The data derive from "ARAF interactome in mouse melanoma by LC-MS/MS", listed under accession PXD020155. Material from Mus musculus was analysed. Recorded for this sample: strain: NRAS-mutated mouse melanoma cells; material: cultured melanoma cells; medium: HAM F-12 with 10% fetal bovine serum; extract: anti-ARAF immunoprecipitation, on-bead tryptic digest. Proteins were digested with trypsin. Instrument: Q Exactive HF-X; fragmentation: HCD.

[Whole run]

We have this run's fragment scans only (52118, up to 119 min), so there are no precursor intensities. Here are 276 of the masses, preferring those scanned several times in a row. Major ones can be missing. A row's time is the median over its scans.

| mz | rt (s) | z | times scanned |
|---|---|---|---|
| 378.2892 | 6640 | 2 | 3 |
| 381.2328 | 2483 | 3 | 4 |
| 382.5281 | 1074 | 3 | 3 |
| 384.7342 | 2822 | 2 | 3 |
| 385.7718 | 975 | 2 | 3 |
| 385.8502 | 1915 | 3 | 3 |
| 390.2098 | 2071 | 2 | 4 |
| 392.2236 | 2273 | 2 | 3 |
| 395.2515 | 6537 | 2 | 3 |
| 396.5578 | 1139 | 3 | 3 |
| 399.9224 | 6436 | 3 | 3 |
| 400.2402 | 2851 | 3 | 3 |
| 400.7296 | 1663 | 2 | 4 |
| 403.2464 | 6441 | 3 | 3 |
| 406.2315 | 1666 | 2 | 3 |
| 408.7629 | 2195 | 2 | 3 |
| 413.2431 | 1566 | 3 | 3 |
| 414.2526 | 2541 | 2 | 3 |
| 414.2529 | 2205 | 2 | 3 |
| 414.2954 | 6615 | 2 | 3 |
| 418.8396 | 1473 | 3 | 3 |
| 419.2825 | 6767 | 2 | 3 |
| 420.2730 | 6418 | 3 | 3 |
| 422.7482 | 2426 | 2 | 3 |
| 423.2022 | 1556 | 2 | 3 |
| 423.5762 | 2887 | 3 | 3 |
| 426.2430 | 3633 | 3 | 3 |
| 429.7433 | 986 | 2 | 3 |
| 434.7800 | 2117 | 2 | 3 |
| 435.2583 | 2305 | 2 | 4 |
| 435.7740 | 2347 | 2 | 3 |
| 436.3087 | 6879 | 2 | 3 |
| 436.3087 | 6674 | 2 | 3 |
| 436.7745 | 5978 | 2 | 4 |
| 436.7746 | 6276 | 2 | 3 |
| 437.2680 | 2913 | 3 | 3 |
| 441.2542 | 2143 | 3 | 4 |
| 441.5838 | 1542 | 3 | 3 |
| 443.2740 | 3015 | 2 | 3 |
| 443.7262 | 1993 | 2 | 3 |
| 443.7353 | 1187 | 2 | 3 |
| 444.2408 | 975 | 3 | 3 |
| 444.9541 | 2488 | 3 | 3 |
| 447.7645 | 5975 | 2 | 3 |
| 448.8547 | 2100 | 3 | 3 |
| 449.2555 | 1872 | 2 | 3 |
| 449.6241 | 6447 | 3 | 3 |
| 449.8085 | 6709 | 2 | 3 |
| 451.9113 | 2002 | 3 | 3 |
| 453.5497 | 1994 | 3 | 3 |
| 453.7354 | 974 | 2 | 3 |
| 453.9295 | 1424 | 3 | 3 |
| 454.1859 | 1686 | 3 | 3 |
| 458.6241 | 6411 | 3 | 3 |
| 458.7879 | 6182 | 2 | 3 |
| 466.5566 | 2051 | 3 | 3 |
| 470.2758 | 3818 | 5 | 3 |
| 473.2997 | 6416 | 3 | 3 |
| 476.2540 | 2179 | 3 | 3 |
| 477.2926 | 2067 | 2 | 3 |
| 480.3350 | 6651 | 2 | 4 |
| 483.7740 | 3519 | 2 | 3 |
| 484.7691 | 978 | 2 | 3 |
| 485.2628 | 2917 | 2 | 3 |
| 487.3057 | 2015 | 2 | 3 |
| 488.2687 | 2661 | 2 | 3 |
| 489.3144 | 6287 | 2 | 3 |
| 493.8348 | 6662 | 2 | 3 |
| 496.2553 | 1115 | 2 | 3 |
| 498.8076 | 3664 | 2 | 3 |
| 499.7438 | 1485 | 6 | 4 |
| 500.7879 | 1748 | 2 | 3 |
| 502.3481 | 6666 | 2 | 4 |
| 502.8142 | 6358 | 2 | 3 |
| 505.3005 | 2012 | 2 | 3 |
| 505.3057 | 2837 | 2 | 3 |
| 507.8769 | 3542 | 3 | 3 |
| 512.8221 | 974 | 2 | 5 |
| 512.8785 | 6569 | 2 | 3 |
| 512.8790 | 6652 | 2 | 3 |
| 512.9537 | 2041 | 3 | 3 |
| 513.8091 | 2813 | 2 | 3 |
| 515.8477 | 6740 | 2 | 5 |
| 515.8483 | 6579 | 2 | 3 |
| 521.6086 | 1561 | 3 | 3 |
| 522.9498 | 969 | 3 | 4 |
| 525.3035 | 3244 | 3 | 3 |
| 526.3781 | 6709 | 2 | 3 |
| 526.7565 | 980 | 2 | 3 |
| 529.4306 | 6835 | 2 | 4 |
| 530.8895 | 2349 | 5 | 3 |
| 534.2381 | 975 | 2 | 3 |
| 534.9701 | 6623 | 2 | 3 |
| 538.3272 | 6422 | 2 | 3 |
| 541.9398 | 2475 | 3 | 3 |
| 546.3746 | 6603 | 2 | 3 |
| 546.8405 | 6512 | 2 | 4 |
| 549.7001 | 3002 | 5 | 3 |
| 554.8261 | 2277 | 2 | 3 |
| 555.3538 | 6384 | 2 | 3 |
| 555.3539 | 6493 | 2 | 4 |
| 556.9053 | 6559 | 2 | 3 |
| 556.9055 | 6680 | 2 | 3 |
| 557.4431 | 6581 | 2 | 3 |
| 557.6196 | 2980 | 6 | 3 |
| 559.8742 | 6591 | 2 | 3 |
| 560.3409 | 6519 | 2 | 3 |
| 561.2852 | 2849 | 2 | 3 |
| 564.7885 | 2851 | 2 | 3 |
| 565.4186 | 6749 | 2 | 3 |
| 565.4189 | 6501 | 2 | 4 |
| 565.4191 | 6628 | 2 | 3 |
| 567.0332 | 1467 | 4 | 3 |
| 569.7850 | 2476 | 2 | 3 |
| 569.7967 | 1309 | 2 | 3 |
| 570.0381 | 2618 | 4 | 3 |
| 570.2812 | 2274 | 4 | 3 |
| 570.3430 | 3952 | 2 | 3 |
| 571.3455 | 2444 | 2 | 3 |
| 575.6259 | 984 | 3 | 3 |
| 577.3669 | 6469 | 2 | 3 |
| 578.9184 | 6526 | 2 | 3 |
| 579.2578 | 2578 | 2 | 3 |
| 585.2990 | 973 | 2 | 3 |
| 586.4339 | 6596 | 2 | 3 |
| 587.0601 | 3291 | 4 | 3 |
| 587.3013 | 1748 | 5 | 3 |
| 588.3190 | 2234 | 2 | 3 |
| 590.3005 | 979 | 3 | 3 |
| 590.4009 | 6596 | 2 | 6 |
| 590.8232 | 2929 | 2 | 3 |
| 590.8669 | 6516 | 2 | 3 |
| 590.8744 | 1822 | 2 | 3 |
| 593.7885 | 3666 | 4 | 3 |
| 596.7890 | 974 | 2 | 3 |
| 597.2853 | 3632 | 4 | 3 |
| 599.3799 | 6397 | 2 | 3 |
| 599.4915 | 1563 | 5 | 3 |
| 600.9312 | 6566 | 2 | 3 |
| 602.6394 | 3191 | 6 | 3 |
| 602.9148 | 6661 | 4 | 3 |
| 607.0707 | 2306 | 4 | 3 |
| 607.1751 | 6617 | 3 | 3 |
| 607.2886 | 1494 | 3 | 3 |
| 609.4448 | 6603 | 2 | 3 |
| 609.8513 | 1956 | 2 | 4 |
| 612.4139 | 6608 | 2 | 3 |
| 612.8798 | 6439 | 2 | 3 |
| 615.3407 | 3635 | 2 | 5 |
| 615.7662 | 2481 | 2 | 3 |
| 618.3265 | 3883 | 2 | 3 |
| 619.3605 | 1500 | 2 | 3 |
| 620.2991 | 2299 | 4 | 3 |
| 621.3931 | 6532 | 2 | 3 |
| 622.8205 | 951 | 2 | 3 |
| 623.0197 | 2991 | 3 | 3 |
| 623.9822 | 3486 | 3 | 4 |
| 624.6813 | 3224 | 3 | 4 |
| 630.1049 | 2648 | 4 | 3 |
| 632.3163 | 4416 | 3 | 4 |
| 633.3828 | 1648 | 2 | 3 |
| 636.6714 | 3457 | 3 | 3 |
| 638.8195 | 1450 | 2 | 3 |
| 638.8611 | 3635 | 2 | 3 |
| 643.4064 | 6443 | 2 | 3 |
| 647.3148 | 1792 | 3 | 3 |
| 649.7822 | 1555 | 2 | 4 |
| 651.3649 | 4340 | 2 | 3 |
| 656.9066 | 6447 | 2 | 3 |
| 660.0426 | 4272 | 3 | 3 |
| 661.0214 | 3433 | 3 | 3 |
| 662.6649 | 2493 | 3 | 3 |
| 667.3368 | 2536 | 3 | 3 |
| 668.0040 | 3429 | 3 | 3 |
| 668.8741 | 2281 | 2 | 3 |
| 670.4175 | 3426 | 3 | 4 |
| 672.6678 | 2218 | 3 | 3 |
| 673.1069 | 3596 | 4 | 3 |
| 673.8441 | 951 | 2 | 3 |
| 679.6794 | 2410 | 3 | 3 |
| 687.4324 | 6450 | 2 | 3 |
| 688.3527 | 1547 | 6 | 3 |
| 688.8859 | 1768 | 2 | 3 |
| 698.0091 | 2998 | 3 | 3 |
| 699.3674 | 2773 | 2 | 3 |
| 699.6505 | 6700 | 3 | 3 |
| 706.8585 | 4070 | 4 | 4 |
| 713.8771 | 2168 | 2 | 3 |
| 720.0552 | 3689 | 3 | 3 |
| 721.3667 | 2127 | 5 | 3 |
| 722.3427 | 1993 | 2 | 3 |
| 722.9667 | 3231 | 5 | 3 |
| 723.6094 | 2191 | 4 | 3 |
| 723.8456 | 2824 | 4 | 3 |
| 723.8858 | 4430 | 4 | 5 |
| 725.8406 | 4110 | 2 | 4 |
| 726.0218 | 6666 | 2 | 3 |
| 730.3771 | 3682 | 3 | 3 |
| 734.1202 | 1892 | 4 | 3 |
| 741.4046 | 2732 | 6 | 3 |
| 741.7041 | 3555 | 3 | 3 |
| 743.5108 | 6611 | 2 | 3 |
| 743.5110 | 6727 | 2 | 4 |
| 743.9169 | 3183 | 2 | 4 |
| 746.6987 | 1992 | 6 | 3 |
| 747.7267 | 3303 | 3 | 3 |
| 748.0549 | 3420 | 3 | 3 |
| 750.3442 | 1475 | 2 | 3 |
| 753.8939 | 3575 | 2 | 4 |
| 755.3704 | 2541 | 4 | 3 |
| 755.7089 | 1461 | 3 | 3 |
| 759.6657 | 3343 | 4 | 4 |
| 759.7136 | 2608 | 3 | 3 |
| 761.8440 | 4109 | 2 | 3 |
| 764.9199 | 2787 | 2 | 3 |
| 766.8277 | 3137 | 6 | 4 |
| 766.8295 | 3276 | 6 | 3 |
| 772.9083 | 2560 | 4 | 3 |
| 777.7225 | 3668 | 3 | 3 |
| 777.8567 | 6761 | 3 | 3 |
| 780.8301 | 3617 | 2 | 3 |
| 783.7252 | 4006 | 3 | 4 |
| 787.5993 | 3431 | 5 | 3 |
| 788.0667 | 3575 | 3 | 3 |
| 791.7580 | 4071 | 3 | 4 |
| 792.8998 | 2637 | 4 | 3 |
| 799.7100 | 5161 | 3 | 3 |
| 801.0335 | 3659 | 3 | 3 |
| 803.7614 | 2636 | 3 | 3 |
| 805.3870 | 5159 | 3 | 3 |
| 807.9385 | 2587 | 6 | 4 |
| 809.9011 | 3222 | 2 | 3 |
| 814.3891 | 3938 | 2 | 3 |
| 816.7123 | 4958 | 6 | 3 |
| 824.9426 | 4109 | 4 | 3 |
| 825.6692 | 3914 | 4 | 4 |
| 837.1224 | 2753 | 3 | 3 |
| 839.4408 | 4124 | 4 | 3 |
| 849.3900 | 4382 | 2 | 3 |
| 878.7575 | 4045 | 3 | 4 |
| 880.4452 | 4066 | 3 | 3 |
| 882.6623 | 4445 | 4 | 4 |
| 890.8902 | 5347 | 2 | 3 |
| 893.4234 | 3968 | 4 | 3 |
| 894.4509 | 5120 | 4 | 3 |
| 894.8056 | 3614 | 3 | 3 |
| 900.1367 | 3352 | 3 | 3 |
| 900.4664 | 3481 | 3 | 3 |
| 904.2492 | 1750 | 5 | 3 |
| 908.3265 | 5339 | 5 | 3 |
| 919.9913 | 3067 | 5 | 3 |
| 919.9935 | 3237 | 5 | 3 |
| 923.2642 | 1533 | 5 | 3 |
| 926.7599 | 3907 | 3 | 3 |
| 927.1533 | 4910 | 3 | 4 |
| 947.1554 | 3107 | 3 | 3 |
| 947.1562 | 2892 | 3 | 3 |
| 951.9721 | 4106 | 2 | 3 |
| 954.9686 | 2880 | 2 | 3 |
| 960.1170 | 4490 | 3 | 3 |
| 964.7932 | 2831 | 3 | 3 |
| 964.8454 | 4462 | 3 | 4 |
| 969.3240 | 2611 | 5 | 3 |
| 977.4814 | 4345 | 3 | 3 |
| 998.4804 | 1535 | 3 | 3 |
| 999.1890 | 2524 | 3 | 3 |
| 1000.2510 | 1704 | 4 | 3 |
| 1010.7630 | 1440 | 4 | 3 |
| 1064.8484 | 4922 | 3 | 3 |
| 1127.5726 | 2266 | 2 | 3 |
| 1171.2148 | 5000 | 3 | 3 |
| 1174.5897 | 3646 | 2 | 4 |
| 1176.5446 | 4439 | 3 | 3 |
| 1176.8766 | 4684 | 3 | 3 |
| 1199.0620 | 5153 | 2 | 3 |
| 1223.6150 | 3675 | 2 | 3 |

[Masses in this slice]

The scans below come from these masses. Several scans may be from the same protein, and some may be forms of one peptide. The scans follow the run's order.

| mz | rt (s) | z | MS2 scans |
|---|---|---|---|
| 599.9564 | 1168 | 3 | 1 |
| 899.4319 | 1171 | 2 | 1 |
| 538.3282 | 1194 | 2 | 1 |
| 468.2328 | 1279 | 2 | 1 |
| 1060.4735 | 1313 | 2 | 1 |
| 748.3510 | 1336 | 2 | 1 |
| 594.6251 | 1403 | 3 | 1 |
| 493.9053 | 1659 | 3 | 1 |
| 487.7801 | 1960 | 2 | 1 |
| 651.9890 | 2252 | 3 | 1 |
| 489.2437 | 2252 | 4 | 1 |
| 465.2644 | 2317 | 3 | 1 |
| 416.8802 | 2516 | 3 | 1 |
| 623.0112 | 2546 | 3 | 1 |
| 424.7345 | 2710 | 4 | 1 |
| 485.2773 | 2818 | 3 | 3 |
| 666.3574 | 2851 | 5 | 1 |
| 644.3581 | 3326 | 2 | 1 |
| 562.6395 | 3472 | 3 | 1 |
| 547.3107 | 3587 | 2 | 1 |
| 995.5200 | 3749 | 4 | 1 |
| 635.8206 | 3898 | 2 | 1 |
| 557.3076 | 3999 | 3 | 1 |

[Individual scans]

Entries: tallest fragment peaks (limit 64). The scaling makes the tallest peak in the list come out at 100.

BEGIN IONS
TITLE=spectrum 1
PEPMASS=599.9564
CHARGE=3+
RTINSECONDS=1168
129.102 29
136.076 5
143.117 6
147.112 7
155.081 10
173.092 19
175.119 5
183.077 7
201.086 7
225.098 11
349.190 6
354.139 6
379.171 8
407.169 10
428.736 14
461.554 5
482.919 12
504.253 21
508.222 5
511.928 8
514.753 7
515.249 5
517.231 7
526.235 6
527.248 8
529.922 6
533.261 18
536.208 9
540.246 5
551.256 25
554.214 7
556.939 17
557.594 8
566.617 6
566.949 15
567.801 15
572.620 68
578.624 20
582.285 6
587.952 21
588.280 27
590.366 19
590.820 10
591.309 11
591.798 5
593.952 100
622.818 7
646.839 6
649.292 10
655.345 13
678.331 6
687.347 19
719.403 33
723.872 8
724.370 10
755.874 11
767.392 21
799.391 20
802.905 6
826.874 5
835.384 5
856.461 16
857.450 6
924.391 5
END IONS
Assignment: EASHELM(ox)QHELRSSK
How sure: 99%
From: E3 ubiquitin-protein ligase RBBP6 (Rbbp6, P97868)
Fragment annotation: 147.11 (y1), 590.37 (y5), 719.40 (y6), 856.46 (y7), 428.74 (y7^2), 622.82 (y10^2), 687.35 (y11^2), 755.87 (y12^2), 504.25 (y12^3), 799.39 (y13^2), 533.26 (y13^3), 556.94 (y14^3), 201.09 (b2), 554.21 (b5), 129.10 (y1-H2O), 590.82 (y10-CH4SO^2), 655.35 (y11-CH4SO^2), 678.33 (y11-H2O^2), 723.87 (y12-CH4SO^2), 767.39 (y13-CH4SO^2), 183.08 (b2-H2O), 407.17 (b4-H2O), 536.21 (b5-H2O), 649.29 (b6-H2O), 924.39 (b8-H2O), 173.09 (a2), 578.62 (parent-CH4SO^3), 593.95 (parent-H2O^3), 354.14 (int. SHE), 724.37 (y12-CH4SO^2 M+1)

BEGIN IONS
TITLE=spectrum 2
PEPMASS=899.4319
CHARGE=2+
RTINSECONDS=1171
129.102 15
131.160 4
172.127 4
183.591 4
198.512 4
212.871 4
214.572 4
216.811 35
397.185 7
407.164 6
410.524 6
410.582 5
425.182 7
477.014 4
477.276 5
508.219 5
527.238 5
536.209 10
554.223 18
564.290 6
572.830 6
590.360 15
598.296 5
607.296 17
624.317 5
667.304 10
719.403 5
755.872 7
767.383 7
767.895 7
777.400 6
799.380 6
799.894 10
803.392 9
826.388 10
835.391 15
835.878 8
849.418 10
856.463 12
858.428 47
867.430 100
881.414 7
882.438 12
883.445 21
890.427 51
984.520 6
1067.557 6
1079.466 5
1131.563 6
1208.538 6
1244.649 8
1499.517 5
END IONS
Same neutral mass as scan 1, at another charge and at about the same time. Shared peaks include that scan's b5, y5, y6, y7, y12^2 and y13^2.
Assignment: EASHELM(ox)QHELRSSK
How sure: 99%
From: E3 ubiquitin-protein ligase RBBP6 (Rbbp6, P97868)
Fragment annotation: 477.28 (y4), 590.36 (y5), 719.40 (y6), 856.46 (y7), 984.52 (y8), 1131.56 (y9), 1244.65 (y10), 755.87 (y12^2), 799.38 (y13^2), 425.18 (b4), 554.22 (b5), 667.30 (b6), 1079.47 (b9), 826.39 (b14^2), 129.10 (y1-H2O), 1067.56 (y9-CH4SO), 407.16 (b4-H2O), 536.21 (b5-H2O), 397.19 (a4), 867.43 (parent-CH4SO^2), 890.43 (parent-H2O^2)

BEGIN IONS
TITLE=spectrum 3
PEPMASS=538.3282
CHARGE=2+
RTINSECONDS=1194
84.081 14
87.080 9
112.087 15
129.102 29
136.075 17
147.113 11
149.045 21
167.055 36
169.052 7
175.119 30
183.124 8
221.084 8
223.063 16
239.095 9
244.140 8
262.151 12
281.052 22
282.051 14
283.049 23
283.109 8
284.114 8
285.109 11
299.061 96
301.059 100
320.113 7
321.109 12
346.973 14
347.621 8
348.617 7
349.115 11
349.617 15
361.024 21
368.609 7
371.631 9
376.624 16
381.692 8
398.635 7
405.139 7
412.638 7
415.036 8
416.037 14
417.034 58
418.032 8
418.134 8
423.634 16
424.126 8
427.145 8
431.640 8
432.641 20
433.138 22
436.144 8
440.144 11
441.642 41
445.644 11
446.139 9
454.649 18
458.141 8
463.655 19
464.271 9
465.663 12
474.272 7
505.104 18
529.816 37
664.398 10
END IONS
Assignment: no reliable match

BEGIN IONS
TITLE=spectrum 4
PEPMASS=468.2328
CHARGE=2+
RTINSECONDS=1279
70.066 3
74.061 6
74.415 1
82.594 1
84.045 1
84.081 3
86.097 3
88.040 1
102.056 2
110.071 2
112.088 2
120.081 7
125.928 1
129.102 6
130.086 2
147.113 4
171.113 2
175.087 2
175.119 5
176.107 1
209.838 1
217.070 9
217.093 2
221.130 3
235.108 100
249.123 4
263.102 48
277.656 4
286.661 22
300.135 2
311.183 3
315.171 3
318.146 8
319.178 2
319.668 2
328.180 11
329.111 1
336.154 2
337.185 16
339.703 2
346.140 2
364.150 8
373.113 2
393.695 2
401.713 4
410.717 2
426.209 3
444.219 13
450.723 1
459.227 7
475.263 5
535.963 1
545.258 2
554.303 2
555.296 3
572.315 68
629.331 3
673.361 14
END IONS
Assignment: DFTPGRDK
How sure: 98%
From: E3 ubiquitin-protein ligase RBBP6 (Rbbp6, P97868)
Fragment annotation: 147.11 (y1), 475.26 (y4), 572.32 (y5), 286.66 (y5^2), 673.36 (y6), 337.19 (y6^2), 410.72 (y7^2), 263.10 (b2), 364.15 (b3), 129.10 (y1-H2O), 130.09 (y1-NH3), 554.30 (y5-H2O), 277.66 (y5-H2O^2), 328.18 (y6-H2O^2), 401.71 (y7-H2O^2), 346.14 (b3-H2O), 88.04 (a1), 235.11 (a2), 336.15 (a3), 459.23 (parent-H2O^2), 221.13 (int. FT-CO), 249.12 (int. FT), 311.18 (int. PGR), 426.21 (int. PGRD), 70.07 (Imm-P), 74.06 (Imm-T), 84.08 (Imm-K-NH3), 112.09 (Imm-R-NH3), 120.08 (Imm-F)

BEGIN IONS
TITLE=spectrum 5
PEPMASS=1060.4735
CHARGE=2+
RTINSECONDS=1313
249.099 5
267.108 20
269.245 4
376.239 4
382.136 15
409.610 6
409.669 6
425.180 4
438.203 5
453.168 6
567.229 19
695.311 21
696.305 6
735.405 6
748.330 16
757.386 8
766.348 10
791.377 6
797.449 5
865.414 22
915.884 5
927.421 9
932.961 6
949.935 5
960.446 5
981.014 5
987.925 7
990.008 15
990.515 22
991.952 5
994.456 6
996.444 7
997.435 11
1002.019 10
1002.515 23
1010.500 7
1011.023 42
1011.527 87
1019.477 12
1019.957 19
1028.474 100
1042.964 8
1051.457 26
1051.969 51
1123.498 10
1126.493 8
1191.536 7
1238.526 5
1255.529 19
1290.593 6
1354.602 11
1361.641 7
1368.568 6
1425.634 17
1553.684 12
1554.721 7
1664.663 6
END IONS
Assignment: HEDANKAVEEMNGKEM(ox)SGK
How sure: 98%
From: Polyadenylate-binding protein (Pabpc4, A3KFU5)
Fragment annotation: 438.20 (y4), 997.44 (y9), 1126.49 (y10), 1255.53 (y11), 1354.60 (y12), 927.42 (y17^2), 991.95 (y18^2), 267.11 (b2), 382.14 (b3), 453.17 (b4), 695.31 (b6), 766.35 (b7), 865.41 (b8), 994.46 (b9), 1123.50 (b10), 1368.57 (b12), 1425.63 (b13), 1553.68 (b14), 1191.54 (y11-CH4SO), 1238.53 (y11-NH3), 1290.59 (y12-CH4SO), 1361.64 (y13-CH4SO), 249.10 (b2-H2O), 748.33 (b7-H2O), 425.18 (a4), 1028.47 (parent-CH4SO^2), 1051.46 (parent-H2O^2), 1051.97 (parent-NH3^2)

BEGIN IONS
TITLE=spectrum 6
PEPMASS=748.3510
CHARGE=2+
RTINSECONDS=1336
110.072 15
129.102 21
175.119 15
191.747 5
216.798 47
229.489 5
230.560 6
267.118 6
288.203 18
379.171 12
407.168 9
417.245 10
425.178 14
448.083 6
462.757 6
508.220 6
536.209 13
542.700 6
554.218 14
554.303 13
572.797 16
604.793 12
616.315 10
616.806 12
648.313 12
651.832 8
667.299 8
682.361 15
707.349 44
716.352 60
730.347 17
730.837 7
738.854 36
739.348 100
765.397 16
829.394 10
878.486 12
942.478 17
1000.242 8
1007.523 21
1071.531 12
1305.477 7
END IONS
Compared with scan 1, the neutral mass is about 302.16 Da lighter. The peaks in common include scan 1's b5. Shifted by that mass, divided by the ion's charge: scan 1's y5 to 288.20 (y2 here), y6 to 417.25 (y3 here), y7 to 554.30 (y4 here), y12^2 to 604.79 (y9^2 here), y13^2 to 648.31 (y10^2 here).
Assignment: EASHELM(ox)QHELR
How sure: 99%
From: E3 ubiquitin-protein ligase RBBP6 (Rbbp6, P97868)
Fragment annotation: 175.12 (y1), 288.20 (y2), 417.25 (y3), 554.30 (y4), 682.36 (y5), 829.39 (y6), 942.48 (y7), 1071.53 (y8), 604.79 (y9^2), 648.31 (y10^2), 425.18 (b4), 554.22 (b5), 667.30 (b6), 765.40 (y6-CH4SO), 878.49 (y7-CH4SO), 1007.52 (y8-CH4SO), 572.80 (y9-CH4SO^2), 616.32 (y10-CH4SO^2), 407.17 (b4-H2O), 536.21 (b5-H2O), 716.35 (parent-CH4SO^2), 739.35 (parent-H2O^2), 110.07 (Imm-H)

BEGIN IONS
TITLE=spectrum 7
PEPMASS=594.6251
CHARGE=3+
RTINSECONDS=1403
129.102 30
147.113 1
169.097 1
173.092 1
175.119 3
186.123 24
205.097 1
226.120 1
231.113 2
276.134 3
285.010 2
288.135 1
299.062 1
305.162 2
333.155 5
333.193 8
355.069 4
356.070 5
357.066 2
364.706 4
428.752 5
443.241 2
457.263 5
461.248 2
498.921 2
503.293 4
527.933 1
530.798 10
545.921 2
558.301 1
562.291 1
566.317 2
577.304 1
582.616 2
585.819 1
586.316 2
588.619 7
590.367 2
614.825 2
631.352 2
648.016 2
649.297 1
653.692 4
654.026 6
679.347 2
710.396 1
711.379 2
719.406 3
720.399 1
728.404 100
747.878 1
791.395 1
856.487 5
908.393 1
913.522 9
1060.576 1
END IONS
Against scan 1, the neutral mass is about 15.99 Da lighter. Shared peaks include scan 1's y1, y5 and y6. Shifted by that mass, divided by the ion's charge: that scan's y10^2 to 614.83, y11^2 to 679.35, y12^2 to 747.88, y12^3 to 498.92, y13^2 to 791.40.
Assignment: EASHELMQHELRSSK
How sure: 90%
From: E3 ubiquitin-protein ligase RBBP6 (Rbbp6, P97868)
Fragment annotation: 147.11 (y1), 590.37 (y5), 719.41 (y6), 614.83 (y10^2), 679.35 (y11^2), 747.88 (y12^2), 498.92 (y12^3), 791.40 (y13^2), 527.93 (y13^3), 129.10 (y1-H2O), 649.30 (b6-H2O), 908.39 (b8-H2O), 173.09 (a2), 588.62 (parent-H2O^3)
Looks chimeric with: GAFGKPQGTVAR, 2+, precursor 594.83. Ions: 175.12 (y1), 276.13 (b3), 333.16 (b4), 461.25 (b5), 503.29 (y5), 558.30 (b6), 631.35 (y6), 728.40 (y7), 913.52 (y9)

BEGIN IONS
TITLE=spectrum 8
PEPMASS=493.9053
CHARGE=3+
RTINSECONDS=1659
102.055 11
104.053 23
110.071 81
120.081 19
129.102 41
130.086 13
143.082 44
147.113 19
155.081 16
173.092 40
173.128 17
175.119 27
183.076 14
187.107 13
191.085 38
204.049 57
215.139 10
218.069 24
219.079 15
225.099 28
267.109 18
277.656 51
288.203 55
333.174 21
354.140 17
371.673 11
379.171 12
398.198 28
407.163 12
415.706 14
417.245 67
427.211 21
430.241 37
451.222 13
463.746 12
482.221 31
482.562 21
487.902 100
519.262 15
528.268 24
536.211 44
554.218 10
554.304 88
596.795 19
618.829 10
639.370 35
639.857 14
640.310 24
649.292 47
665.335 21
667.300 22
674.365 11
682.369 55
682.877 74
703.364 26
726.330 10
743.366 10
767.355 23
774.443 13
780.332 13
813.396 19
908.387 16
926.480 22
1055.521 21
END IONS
Against scan 6, this peptide measures about 15.99 Da lighter. The peaks in common include that scan's b5, b6, y1, y2, y3, y4 and y5. Moved by the same mass, divided by the ion's charge: scan 6's y6 to 813.40, y7 to 926.48, y8 to 1055.52, y9^2 to 596.80, y10^2 to 640.31.
Assignment: EASHELMQHELR
How sure: 99%
From: E3 ubiquitin-protein ligase RBBP6 (Rbbp6, P97868)
Fragment annotation: 175.12 (y1), 288.20 (y2), 417.25 (y3), 554.30 (y4), 277.66 (y4^2), 682.37 (y5), 813.40 (y6), 926.48 (y7), 463.75 (y7^2), 1055.52 (y8), 528.27 (y8^2), 596.80 (y9^2), 640.31 (y10^2), 427.21 (y10^3), 554.22 (b5), 667.30 (b6), 665.34 (y5-NH3), 333.17 (y5-NH3^2), 398.20 (y6-H2O^2), 519.26 (y8-H2O^2), 183.08 (b2-H2O), 407.16 (b4-H2O), 536.21 (b5-H2O), 649.29 (b6-H2O), 780.33 (b7-H2O), 908.39 (b8-H2O), 102.06 (a1), 173.09 (a2), 487.90 (parent-H2O^3), 225.10 (int. SH), 267.11 (int. HE), 354.14 (int. SHE), 104.05 (Imm-M), 110.07 (Imm-H)

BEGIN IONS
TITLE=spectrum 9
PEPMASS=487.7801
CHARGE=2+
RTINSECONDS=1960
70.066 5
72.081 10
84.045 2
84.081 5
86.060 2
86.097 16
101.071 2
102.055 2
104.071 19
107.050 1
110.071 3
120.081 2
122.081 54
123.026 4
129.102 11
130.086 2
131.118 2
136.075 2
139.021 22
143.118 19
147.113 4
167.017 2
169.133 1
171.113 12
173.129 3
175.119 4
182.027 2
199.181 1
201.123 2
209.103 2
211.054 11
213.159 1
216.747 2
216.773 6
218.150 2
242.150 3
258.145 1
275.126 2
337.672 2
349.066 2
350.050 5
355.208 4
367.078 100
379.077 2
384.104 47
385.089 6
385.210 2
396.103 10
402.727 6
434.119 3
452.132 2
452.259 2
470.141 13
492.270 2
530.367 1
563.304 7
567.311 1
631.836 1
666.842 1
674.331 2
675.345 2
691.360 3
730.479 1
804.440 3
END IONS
Assignment: AVLQAHHAK
How sure: 99%
From: Polyadenylate-binding protein (Pabpc4, A3KFU5)
Fragment annotation: 147.11 (y1), 218.15 (y2), 355.21 (y3), 492.27 (y4), 563.30 (y5), 691.36 (y6), 804.44 (y7), 402.73 (y7^2), 452.26 (y8^2), 171.11 (b2), 129.10 (y1-H2O), 130.09 (y1-NH3), 201.12 (y2-NH3), 674.33 (y6-NH3), 337.67 (y6-NH3^2), 143.12 (a2), 72.08 (Imm-V), 84.05 (Imm-Q-NH3), 84.08 (Imm-K-NH3), 86.10 (Imm-L/I), 101.07 (Imm-Q), 110.07 (Imm-H)

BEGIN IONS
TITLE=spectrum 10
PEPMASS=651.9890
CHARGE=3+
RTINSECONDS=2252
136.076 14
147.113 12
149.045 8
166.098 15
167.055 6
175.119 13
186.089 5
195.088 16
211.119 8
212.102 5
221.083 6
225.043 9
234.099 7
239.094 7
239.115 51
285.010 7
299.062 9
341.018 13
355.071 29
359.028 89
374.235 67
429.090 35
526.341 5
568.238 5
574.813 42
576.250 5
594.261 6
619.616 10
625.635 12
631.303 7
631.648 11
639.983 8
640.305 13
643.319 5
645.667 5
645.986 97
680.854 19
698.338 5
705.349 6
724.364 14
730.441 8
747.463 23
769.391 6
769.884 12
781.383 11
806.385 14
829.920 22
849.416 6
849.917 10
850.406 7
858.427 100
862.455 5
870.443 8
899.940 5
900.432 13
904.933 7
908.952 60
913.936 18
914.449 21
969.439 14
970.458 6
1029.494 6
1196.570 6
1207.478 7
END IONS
Assignment: HTGPNSPDTANDGFVRLR
How sure: 99%
From: Heterogeneous nuclear ribonucleoprotein H2 (Hnrnph2, P70333) (or a close relative)
Fragment annotation: 175.12 (y1), 747.46 (y6), 374.24 (y6^2), 574.81 (y10^2), 680.85 (y12^2), 724.36 (y13^2), 781.38 (y14^2), 829.92 (y15^2), 858.43 (y16^2), 908.95 (y17^2), 239.12 (b2), 594.26 (b6), 526.34 (y4-NH3), 730.44 (y6-NH3), 849.42 (y16-H2O^2), 849.92 (y16-NH3^2), 899.94 (y17-H2O^2), 900.43 (y17-NH3^2), 576.25 (b6-H2O), 211.12 (a2), 645.99 (parent-H2O^3), 186.09 (int. AN), 212.10 (int. PN)

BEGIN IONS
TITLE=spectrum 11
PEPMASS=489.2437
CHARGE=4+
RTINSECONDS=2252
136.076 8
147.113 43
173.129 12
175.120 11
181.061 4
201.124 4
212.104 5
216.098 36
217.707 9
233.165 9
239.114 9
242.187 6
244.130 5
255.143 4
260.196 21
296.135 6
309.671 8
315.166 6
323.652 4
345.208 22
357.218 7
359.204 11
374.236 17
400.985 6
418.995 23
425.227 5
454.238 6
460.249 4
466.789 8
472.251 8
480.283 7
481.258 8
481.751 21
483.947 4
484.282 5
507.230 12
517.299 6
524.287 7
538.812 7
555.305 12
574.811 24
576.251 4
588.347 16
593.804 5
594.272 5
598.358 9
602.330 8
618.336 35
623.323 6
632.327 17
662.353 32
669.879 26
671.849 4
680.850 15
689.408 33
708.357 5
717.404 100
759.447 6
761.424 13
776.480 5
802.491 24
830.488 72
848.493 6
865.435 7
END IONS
The same neutral mass as scan 10, in a different charge state and at about the same time. The peaks in common include that scan's b2, b6, y1, y6^2, y10^2 and y12^2.
Assignment: HTGPNSPDTANDGFVRLR
How sure: 99%
From: Heterogeneous nuclear ribonucleoprotein H2 (Hnrnph2, P70333) (or a close relative)
Fragment annotation: 175.12 (y1), 374.24 (y6^2), 524.29 (y9^2), 574.81 (y10^2), 632.33 (y11^2), 680.85 (y12^2), 454.24 (y12^3), 239.11 (b2), 296.14 (b3), 507.23 (b5), 594.27 (b6), 623.32 (y11-H2O^2), 671.85 (y12-H2O^2), 576.25 (b6-H2O)

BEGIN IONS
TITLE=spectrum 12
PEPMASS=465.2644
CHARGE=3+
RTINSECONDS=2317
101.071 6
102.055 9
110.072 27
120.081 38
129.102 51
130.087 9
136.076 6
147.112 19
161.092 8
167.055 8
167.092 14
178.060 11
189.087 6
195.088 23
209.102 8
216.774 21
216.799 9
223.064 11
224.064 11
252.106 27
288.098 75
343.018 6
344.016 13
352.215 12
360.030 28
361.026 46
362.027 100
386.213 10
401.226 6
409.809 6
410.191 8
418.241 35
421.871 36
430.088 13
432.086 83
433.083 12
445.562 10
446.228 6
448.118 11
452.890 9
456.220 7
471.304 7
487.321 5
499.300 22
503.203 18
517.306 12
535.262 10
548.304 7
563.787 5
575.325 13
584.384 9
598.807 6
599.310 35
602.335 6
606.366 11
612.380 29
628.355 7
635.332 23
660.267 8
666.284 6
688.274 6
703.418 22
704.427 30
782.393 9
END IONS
Assignment: RQTLLFSATQTK
How sure: 90%
From: Probable ATP-dependent RNA helicase DDX10 (Ddx10, Q80Y44)
Fragment annotation: 147.11 (y1), 548.30 (y5), 635.33 (y6), 782.39 (y7), 386.21 (b3), 499.30 (b4), 612.38 (b5), 129.10 (y1-H2O), 130.09 (y1-NH3), 471.30 (a4), 584.38 (a5), 101.07 (Imm-Q), 120.08 (Imm-F)

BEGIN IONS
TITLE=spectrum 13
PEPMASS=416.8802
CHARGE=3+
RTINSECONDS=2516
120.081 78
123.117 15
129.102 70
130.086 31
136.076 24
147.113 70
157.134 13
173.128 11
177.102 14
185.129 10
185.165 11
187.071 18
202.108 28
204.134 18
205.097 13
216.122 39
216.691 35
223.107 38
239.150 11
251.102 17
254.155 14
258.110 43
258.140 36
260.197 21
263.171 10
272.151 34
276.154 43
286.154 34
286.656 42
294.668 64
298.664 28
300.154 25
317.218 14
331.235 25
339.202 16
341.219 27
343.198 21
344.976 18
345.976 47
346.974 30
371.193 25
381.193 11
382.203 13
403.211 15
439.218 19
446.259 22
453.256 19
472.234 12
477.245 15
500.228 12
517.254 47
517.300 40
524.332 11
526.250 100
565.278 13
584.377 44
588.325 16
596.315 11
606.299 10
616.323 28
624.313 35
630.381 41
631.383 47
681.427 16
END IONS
Assignment: SKGFGFVSYEK
How sure: 99%
From: Polyadenylate-binding protein (Pabpc4, A3KFU5)
Fragment annotation: 147.11 (y1), 276.15 (y2), 439.22 (y3), 526.25 (y4), 517.25 (y9^2), 477.25 (b5), 624.31 (b6), 129.10 (y1-H2O), 130.09 (y1-NH3), 606.30 (b6-H2O), 596.32 (a6), 120.08 (Imm-F), 136.08 (Imm-Y)
Looks chimeric with: VRM(ox)NVLADALK, 3+, precursor 415.90. Ions: 260.20 (y2), 331.24 (y3), 403.21 (b3), 446.26 (y4), 517.30 (y5), 616.32 (b5), 630.38 (y6)

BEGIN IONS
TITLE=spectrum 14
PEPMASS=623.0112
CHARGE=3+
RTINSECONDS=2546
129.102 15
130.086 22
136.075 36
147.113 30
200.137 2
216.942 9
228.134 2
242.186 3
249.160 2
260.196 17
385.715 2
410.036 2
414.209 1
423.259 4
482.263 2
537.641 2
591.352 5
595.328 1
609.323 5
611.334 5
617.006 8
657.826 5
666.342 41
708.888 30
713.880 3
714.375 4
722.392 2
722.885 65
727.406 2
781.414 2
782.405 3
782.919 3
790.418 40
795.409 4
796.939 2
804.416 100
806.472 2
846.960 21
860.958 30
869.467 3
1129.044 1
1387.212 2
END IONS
Assignment: QERISRYQGVNLYIK
How sure: 99%
From: Polyadenylate-binding protein (Pabpc4, A3KFU5)
Fragment annotation: 147.11 (y1), 260.20 (y2), 423.26 (y3), 806.47 (y7), 727.41 (y12^2), 414.21 (b3), 385.72 (b6^2), 609.32 (b10^2), 666.34 (b11^2), 722.89 (b12^2), 804.42 (b13^2), 860.96 (b14^2), 129.10 (y1-H2O), 130.09 (y1-NH3), 242.19 (y2-H2O), 796.94 (y13-NH3^2), 657.83 (b11-NH3^2), 713.88 (b12-H2O^2), 714.38 (b12-NH3^2), 795.41 (b13-H2O^2), 617.01 (parent-H2O^3), 200.14 (int. NL-CO), 228.13 (int. NL), 136.08 (Imm-Y)

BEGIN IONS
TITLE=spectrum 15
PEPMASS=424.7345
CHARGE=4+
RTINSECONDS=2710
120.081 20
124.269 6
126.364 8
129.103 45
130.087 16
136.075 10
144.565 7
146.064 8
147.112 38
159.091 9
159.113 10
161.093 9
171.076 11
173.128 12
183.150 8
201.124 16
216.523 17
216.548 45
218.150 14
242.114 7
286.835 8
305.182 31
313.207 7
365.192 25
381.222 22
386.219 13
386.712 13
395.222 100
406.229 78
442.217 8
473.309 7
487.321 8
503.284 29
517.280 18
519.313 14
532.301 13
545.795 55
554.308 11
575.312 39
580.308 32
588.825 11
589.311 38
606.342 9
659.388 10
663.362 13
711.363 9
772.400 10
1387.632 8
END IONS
Assignment: LRREFSPFGSITSAK
How sure: 99%
From: Polyadenylate-binding protein (Pabpc4, A3KFU5)
Fragment annotation: 147.11 (y1), 218.15 (y2), 305.18 (y3), 406.23 (y4), 519.31 (y5), 606.34 (y6), 663.36 (y7), 395.22 (b6^2), 517.28 (b8^2), 545.80 (b9^2), 589.31 (b10^2), 129.10 (y1-H2O), 130.09 (y1-NH3), 201.12 (y2-NH3), 772.40 (b6-NH3), 386.22 (b6-H2O^2), 386.71 (b6-NH3^2), 580.31 (b10-H2O^2), 313.21 (int. RR), 120.08 (Imm-F)

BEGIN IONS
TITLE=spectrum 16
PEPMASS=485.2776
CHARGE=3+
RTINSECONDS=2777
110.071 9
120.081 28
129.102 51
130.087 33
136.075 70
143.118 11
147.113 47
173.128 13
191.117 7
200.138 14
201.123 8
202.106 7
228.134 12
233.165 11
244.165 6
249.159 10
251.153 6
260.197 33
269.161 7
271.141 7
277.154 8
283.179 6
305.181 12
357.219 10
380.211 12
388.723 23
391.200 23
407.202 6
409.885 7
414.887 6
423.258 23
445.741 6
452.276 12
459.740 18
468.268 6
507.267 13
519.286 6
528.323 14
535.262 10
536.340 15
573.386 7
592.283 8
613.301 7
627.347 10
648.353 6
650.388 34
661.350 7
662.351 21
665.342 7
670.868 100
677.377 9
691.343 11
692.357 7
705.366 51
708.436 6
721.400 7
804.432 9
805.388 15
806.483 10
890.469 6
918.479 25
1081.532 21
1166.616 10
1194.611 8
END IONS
Compared with scan 14, this peptide measures about 413.20 Da lighter. The peaks in common include scan 14's y1, y2, y3 and y7. Moved by the same mass, divided by the ion's charge: scan 14's b11^2 to 459.74 (b8^2 here).
Assignment: ISRYQGVNLYIK
How sure: 99%
From: Polyadenylate-binding protein (Pabpc4, A3KFU5)
Fragment annotation: 147.11 (y1), 260.20 (y2), 423.26 (y3), 536.34 (y4), 650.39 (y5), 806.48 (y7), 627.35 (y10^2), 670.87 (y11^2), 201.12 (b2), 357.22 (b3), 648.35 (b5), 705.37 (b6), 804.43 (b7), 918.48 (b8), 459.74 (b8^2), 1194.61 (b10), 129.10 (y1-H2O), 130.09 (y1-NH3), 662.35 (y11-NH3^2), 173.13 (a2), 200.14 (int. NL-CO), 228.13 (int. NL), 249.16 (int. LY-CO), 271.14 (int. GVN), 277.15 (int. LY), 407.20 (int. SRY), 535.26 (int. SRYQ), 136.08 (Imm-Y)

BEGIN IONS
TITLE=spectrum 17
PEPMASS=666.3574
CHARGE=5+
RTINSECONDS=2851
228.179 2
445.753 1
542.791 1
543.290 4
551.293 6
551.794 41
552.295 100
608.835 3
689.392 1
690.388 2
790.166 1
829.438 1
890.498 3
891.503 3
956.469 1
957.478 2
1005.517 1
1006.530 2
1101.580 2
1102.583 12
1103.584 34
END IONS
Assignment: ASPQPMISRLQQPRLSLQGHPTDLQTSNVK
How sure: 60%
From: SLAIN motif-containing protein 2 (Slain2, Q8CI08), if the peptide is right
Fragment annotation: 1005.52 (y9), 1102.58 (y10), 551.79 (y10^2), 542.79 (y10-H2O^2)

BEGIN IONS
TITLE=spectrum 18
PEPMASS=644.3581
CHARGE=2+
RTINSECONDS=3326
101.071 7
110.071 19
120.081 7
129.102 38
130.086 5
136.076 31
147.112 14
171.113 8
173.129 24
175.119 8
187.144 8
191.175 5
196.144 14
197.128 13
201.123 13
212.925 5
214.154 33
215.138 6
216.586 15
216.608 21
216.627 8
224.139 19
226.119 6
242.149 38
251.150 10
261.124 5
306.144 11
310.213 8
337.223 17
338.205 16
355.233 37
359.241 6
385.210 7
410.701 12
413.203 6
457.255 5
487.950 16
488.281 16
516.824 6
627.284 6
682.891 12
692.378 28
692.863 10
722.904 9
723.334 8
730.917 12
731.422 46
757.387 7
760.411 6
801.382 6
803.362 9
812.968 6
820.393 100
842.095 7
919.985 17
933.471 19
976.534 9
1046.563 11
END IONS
Assignment: QLILPGNSGNFK
How sure: 90%
From: SLAIN motif-containing protein 2 (Slain2, Q8CI08)
Fragment annotation: 147.11 (y1), 723.33 (y7), 820.39 (y8), 410.70 (y8^2), 933.47 (y9), 1046.56 (y10), 242.15 (b2), 355.23 (b3), 129.10 (y1-H2O), 130.09 (y1-NH3), 803.36 (y8-NH3), 224.14 (b2-H2O), 337.22 (b3-H2O), 338.21 (b3-NH3), 101.07 (a1), 214.15 (a2), 120.08 (Imm-F)

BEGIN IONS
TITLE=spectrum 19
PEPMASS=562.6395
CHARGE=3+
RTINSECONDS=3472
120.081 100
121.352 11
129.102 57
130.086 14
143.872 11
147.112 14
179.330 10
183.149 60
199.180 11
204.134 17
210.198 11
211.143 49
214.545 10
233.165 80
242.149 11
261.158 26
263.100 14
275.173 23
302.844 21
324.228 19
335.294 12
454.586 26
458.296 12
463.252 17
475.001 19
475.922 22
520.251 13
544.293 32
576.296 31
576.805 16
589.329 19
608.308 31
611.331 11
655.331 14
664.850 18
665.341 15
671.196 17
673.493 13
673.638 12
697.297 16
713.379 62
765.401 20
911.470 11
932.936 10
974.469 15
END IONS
Assignment: LFPLIQTM(ox)HSNLAGK
How sure: 99%
From: Polyadenylate-binding protein (Pabpc4, A3KFU5)
Fragment annotation: 147.11 (y1), 204.13 (y2), 275.17 (y3), 589.33 (y6), 974.47 (y9), 608.31 (y11^2), 664.85 (y12^2), 713.38 (y13^2), 475.92 (y13^3), 261.16 (b2), 129.10 (y1-H2O), 130.09 (y1-NH3), 233.17 (a2), 242.15 (int. LAG), 324.23 (int. PLI), 120.08 (Imm-F)

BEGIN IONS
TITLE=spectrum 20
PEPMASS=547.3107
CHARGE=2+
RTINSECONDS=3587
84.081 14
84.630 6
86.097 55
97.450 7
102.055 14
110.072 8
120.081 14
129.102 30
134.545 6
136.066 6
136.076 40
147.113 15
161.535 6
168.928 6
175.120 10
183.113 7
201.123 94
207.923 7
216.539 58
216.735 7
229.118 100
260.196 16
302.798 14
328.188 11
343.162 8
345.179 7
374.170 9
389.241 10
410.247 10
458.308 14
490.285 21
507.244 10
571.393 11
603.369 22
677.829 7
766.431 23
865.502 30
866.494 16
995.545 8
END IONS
Assignment: VEVYLTELK
How sure: 99%
From: Ubiquitin carboxyl-terminal hydrolase 15 (Usp15, Q8R5H1)
Fragment annotation: 147.11 (y1), 260.20 (y2), 389.24 (y3), 490.29 (y4), 603.37 (y5), 766.43 (y6), 865.50 (y7), 229.12 (b2), 328.19 (b3), 129.10 (y1-H2O), 201.12 (a2), 507.24 (int. YLTE), 84.08 (Imm-K-NH3), 86.10 (Imm-L/I), 102.06 (Imm-E), 136.08 (Imm-Y)

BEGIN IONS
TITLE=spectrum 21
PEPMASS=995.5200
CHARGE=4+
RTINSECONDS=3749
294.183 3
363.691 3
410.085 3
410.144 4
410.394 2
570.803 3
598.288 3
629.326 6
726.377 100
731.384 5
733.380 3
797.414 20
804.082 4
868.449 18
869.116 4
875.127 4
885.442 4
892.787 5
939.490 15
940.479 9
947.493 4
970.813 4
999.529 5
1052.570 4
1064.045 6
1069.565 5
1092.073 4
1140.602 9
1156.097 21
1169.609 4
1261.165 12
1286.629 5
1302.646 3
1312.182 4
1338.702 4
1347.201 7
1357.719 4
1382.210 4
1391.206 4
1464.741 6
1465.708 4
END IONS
Assignment: SPHPAIQPLQAPQPAVHVQGQEPLTASM(ox)LAAAPPQEQK
How sure: 90%
From: Polyadenylate-binding protein (Pabpc4, A3KFU5)
Fragment annotation: 629.33 (y5), 726.38 (y6), 363.69 (y6^2), 797.41 (y7), 868.45 (y8), 939.49 (y9), 1052.57 (y10), 1286.63 (y12), 970.81 (y28^3), 731.38 (b7), 1069.57 (b10), 1140.60 (b11), 570.80 (b11^2), 1156.10 (b22^2), 1261.17 (b24^2), 1347.20 (b26^2), 1338.70 (b26-NH3^2), 1382.21 (b27-NH3^2)

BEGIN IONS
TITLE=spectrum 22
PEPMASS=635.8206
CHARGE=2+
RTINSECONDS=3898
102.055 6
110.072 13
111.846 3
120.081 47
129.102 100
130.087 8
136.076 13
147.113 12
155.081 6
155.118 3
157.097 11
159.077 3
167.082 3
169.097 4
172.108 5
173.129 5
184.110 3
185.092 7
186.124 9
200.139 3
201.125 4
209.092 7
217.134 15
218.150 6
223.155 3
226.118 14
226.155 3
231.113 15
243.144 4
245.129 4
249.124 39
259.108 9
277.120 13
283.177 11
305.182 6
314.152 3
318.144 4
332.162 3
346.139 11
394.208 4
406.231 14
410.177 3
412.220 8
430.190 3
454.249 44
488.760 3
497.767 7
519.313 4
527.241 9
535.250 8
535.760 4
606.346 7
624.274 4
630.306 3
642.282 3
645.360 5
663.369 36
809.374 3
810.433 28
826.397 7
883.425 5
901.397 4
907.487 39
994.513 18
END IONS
Against scan 15, the neutral mass is about 425.28 Da lighter. Shared peaks include scan 15's y1, y2, y3, y4, y5, y6 and y7.
Assignment: EFSPFGSITSAK
How sure: 99%
From: Polyadenylate-binding protein (Pabpc4, A3KFU5)
Fragment annotation: 147.11 (y1), 218.15 (y2), 305.18 (y3), 406.23 (y4), 519.31 (y5), 606.35 (y6), 663.37 (y7), 810.43 (y8), 907.49 (y9), 454.25 (y9^2), 994.51 (y10), 497.77 (y10^2), 277.12 (b2), 129.10 (y1-H2O), 130.09 (y1-NH3), 200.14 (y2-H2O), 201.13 (y2-NH3), 645.36 (y7-H2O), 488.76 (y10-H2O^2), 259.11 (b2-H2O), 346.14 (b3-H2O), 102.06 (a1), 249.12 (a2), 157.10 (int. SP-CO), 159.08 (int. SA), 167.08 (int. SP-H2O), 185.09 (int. SP), 217.13 (int. PF-CO), 245.13 (int. PF), 314.15 (int. FSP-H2O), 332.16 (int. FSP), 120.08 (Imm-F)

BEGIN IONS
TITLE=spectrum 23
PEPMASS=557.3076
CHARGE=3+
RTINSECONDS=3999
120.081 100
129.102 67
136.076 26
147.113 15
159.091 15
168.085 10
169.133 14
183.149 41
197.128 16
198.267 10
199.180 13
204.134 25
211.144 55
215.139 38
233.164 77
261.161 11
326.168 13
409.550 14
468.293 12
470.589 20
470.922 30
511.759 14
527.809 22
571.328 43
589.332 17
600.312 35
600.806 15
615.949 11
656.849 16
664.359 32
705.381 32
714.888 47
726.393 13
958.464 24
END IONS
Relative to scan 19, the neutral mass is about 16.00 Da lighter. The peaks in common include scan 19's b2, y1, y2 and y6. Shifted by that mass, divided by the ion's charge: that scan's y9 to 958.46, y11^2 to 600.31, y12^2 to 656.85, y13^2 to 705.38, y13^3 to 470.59.
Assignment: LFPLIQTMHSNLAGK
How sure: 99%
From: Polyadenylate-binding protein (Pabpc4, A3KFU5)
Fragment annotation: 147.11 (y1), 204.13 (y2), 589.33 (y6), 726.39 (y7), 958.46 (y9), 600.31 (y11^2), 656.85 (y12^2), 705.38 (y13^2), 470.59 (y13^3), 261.16 (b2), 129.10 (y1-H2O), 571.33 (y6-H2O), 233.16 (a2), 183.15 (int. PL-CO), 211.14 (int. PL), 120.08 (Imm-F), 470.92 (y13^3 M+1)

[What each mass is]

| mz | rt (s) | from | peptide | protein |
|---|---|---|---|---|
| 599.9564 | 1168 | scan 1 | EASHELM(ox)QHELRSSK | Rbbp6 |
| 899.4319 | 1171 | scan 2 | EASHELM(ox)QHELRSSK | Rbbp6 |
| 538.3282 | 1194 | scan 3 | unknown | - |
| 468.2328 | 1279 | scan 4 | DFTPGRDK | Rbbp6 |
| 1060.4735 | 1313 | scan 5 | HEDANKAVEEMNGKEM(ox)SGK | Pabpc4 |
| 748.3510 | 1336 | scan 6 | EASHELM(ox)QHELR | Rbbp6 |
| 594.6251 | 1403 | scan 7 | EASHELMQHELRSSK | Rbbp6 |
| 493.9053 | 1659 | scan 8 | EASHELMQHELR | Rbbp6 |
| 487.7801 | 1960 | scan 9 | AVLQAHHAK | Pabpc4 |
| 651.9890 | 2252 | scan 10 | HTGPNSPDTANDGFVRLR | Hnrnph2 (or a close relative) |
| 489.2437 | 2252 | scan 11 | HTGPNSPDTANDGFVRLR | Hnrnph2 (or a close relative) |
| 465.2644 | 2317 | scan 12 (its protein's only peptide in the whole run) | RQTLLFSATQTK | Ddx10 (rests on one peptide) |
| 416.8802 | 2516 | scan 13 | SKGFGFVSYEK | Pabpc4 |
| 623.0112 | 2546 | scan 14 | QERISRYQGVNLYIK | Pabpc4 |
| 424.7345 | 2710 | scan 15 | LRREFSPFGSITSAK | Pabpc4 |
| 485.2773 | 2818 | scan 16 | ISRYQGVNLYIK | Pabpc4 |
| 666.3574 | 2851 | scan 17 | ASPQPMISRLQQPRLSLQGHPTDLQTSNVK (uncertain) | Slain2, if the peptide is right |
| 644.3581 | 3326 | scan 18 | QLILPGNSGNFK | Slain2 |
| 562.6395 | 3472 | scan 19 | LFPLIQTM(ox)HSNLAGK | Pabpc4 |
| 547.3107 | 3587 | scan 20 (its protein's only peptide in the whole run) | VEVYLTELK | Usp15 (rests on one peptide) |
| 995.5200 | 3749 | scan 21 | SPHPAIQPLQAPQPAVHVQGQEPLTASM(ox)LAAAPPQEQK | Pabpc4 |
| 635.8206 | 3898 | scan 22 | EFSPFGSITSAK | Pabpc4 |
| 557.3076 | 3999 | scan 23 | LFPLIQTMHSNLAGK | Pabpc4 |

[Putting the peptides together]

- Scans 1, 2, 4, 6, 7 and 8: 3 peptides of E3 ubiquitin-protein ligase RBBP6 (Rbbp6, P97868). These scans cover residues 1380-1394 and 1467-1474 of its 1790 residues.
- Scans 5, 9, 13, 14, 15, 16, 19, 21, 22 and 23: 9 peptides of Polyadenylate-binding protein (Pabpc4, A3KFU5). These scans cover residues 230-259, 285-299, 310-324, 518-555, 562-576 and 608-616 of its 631 residues.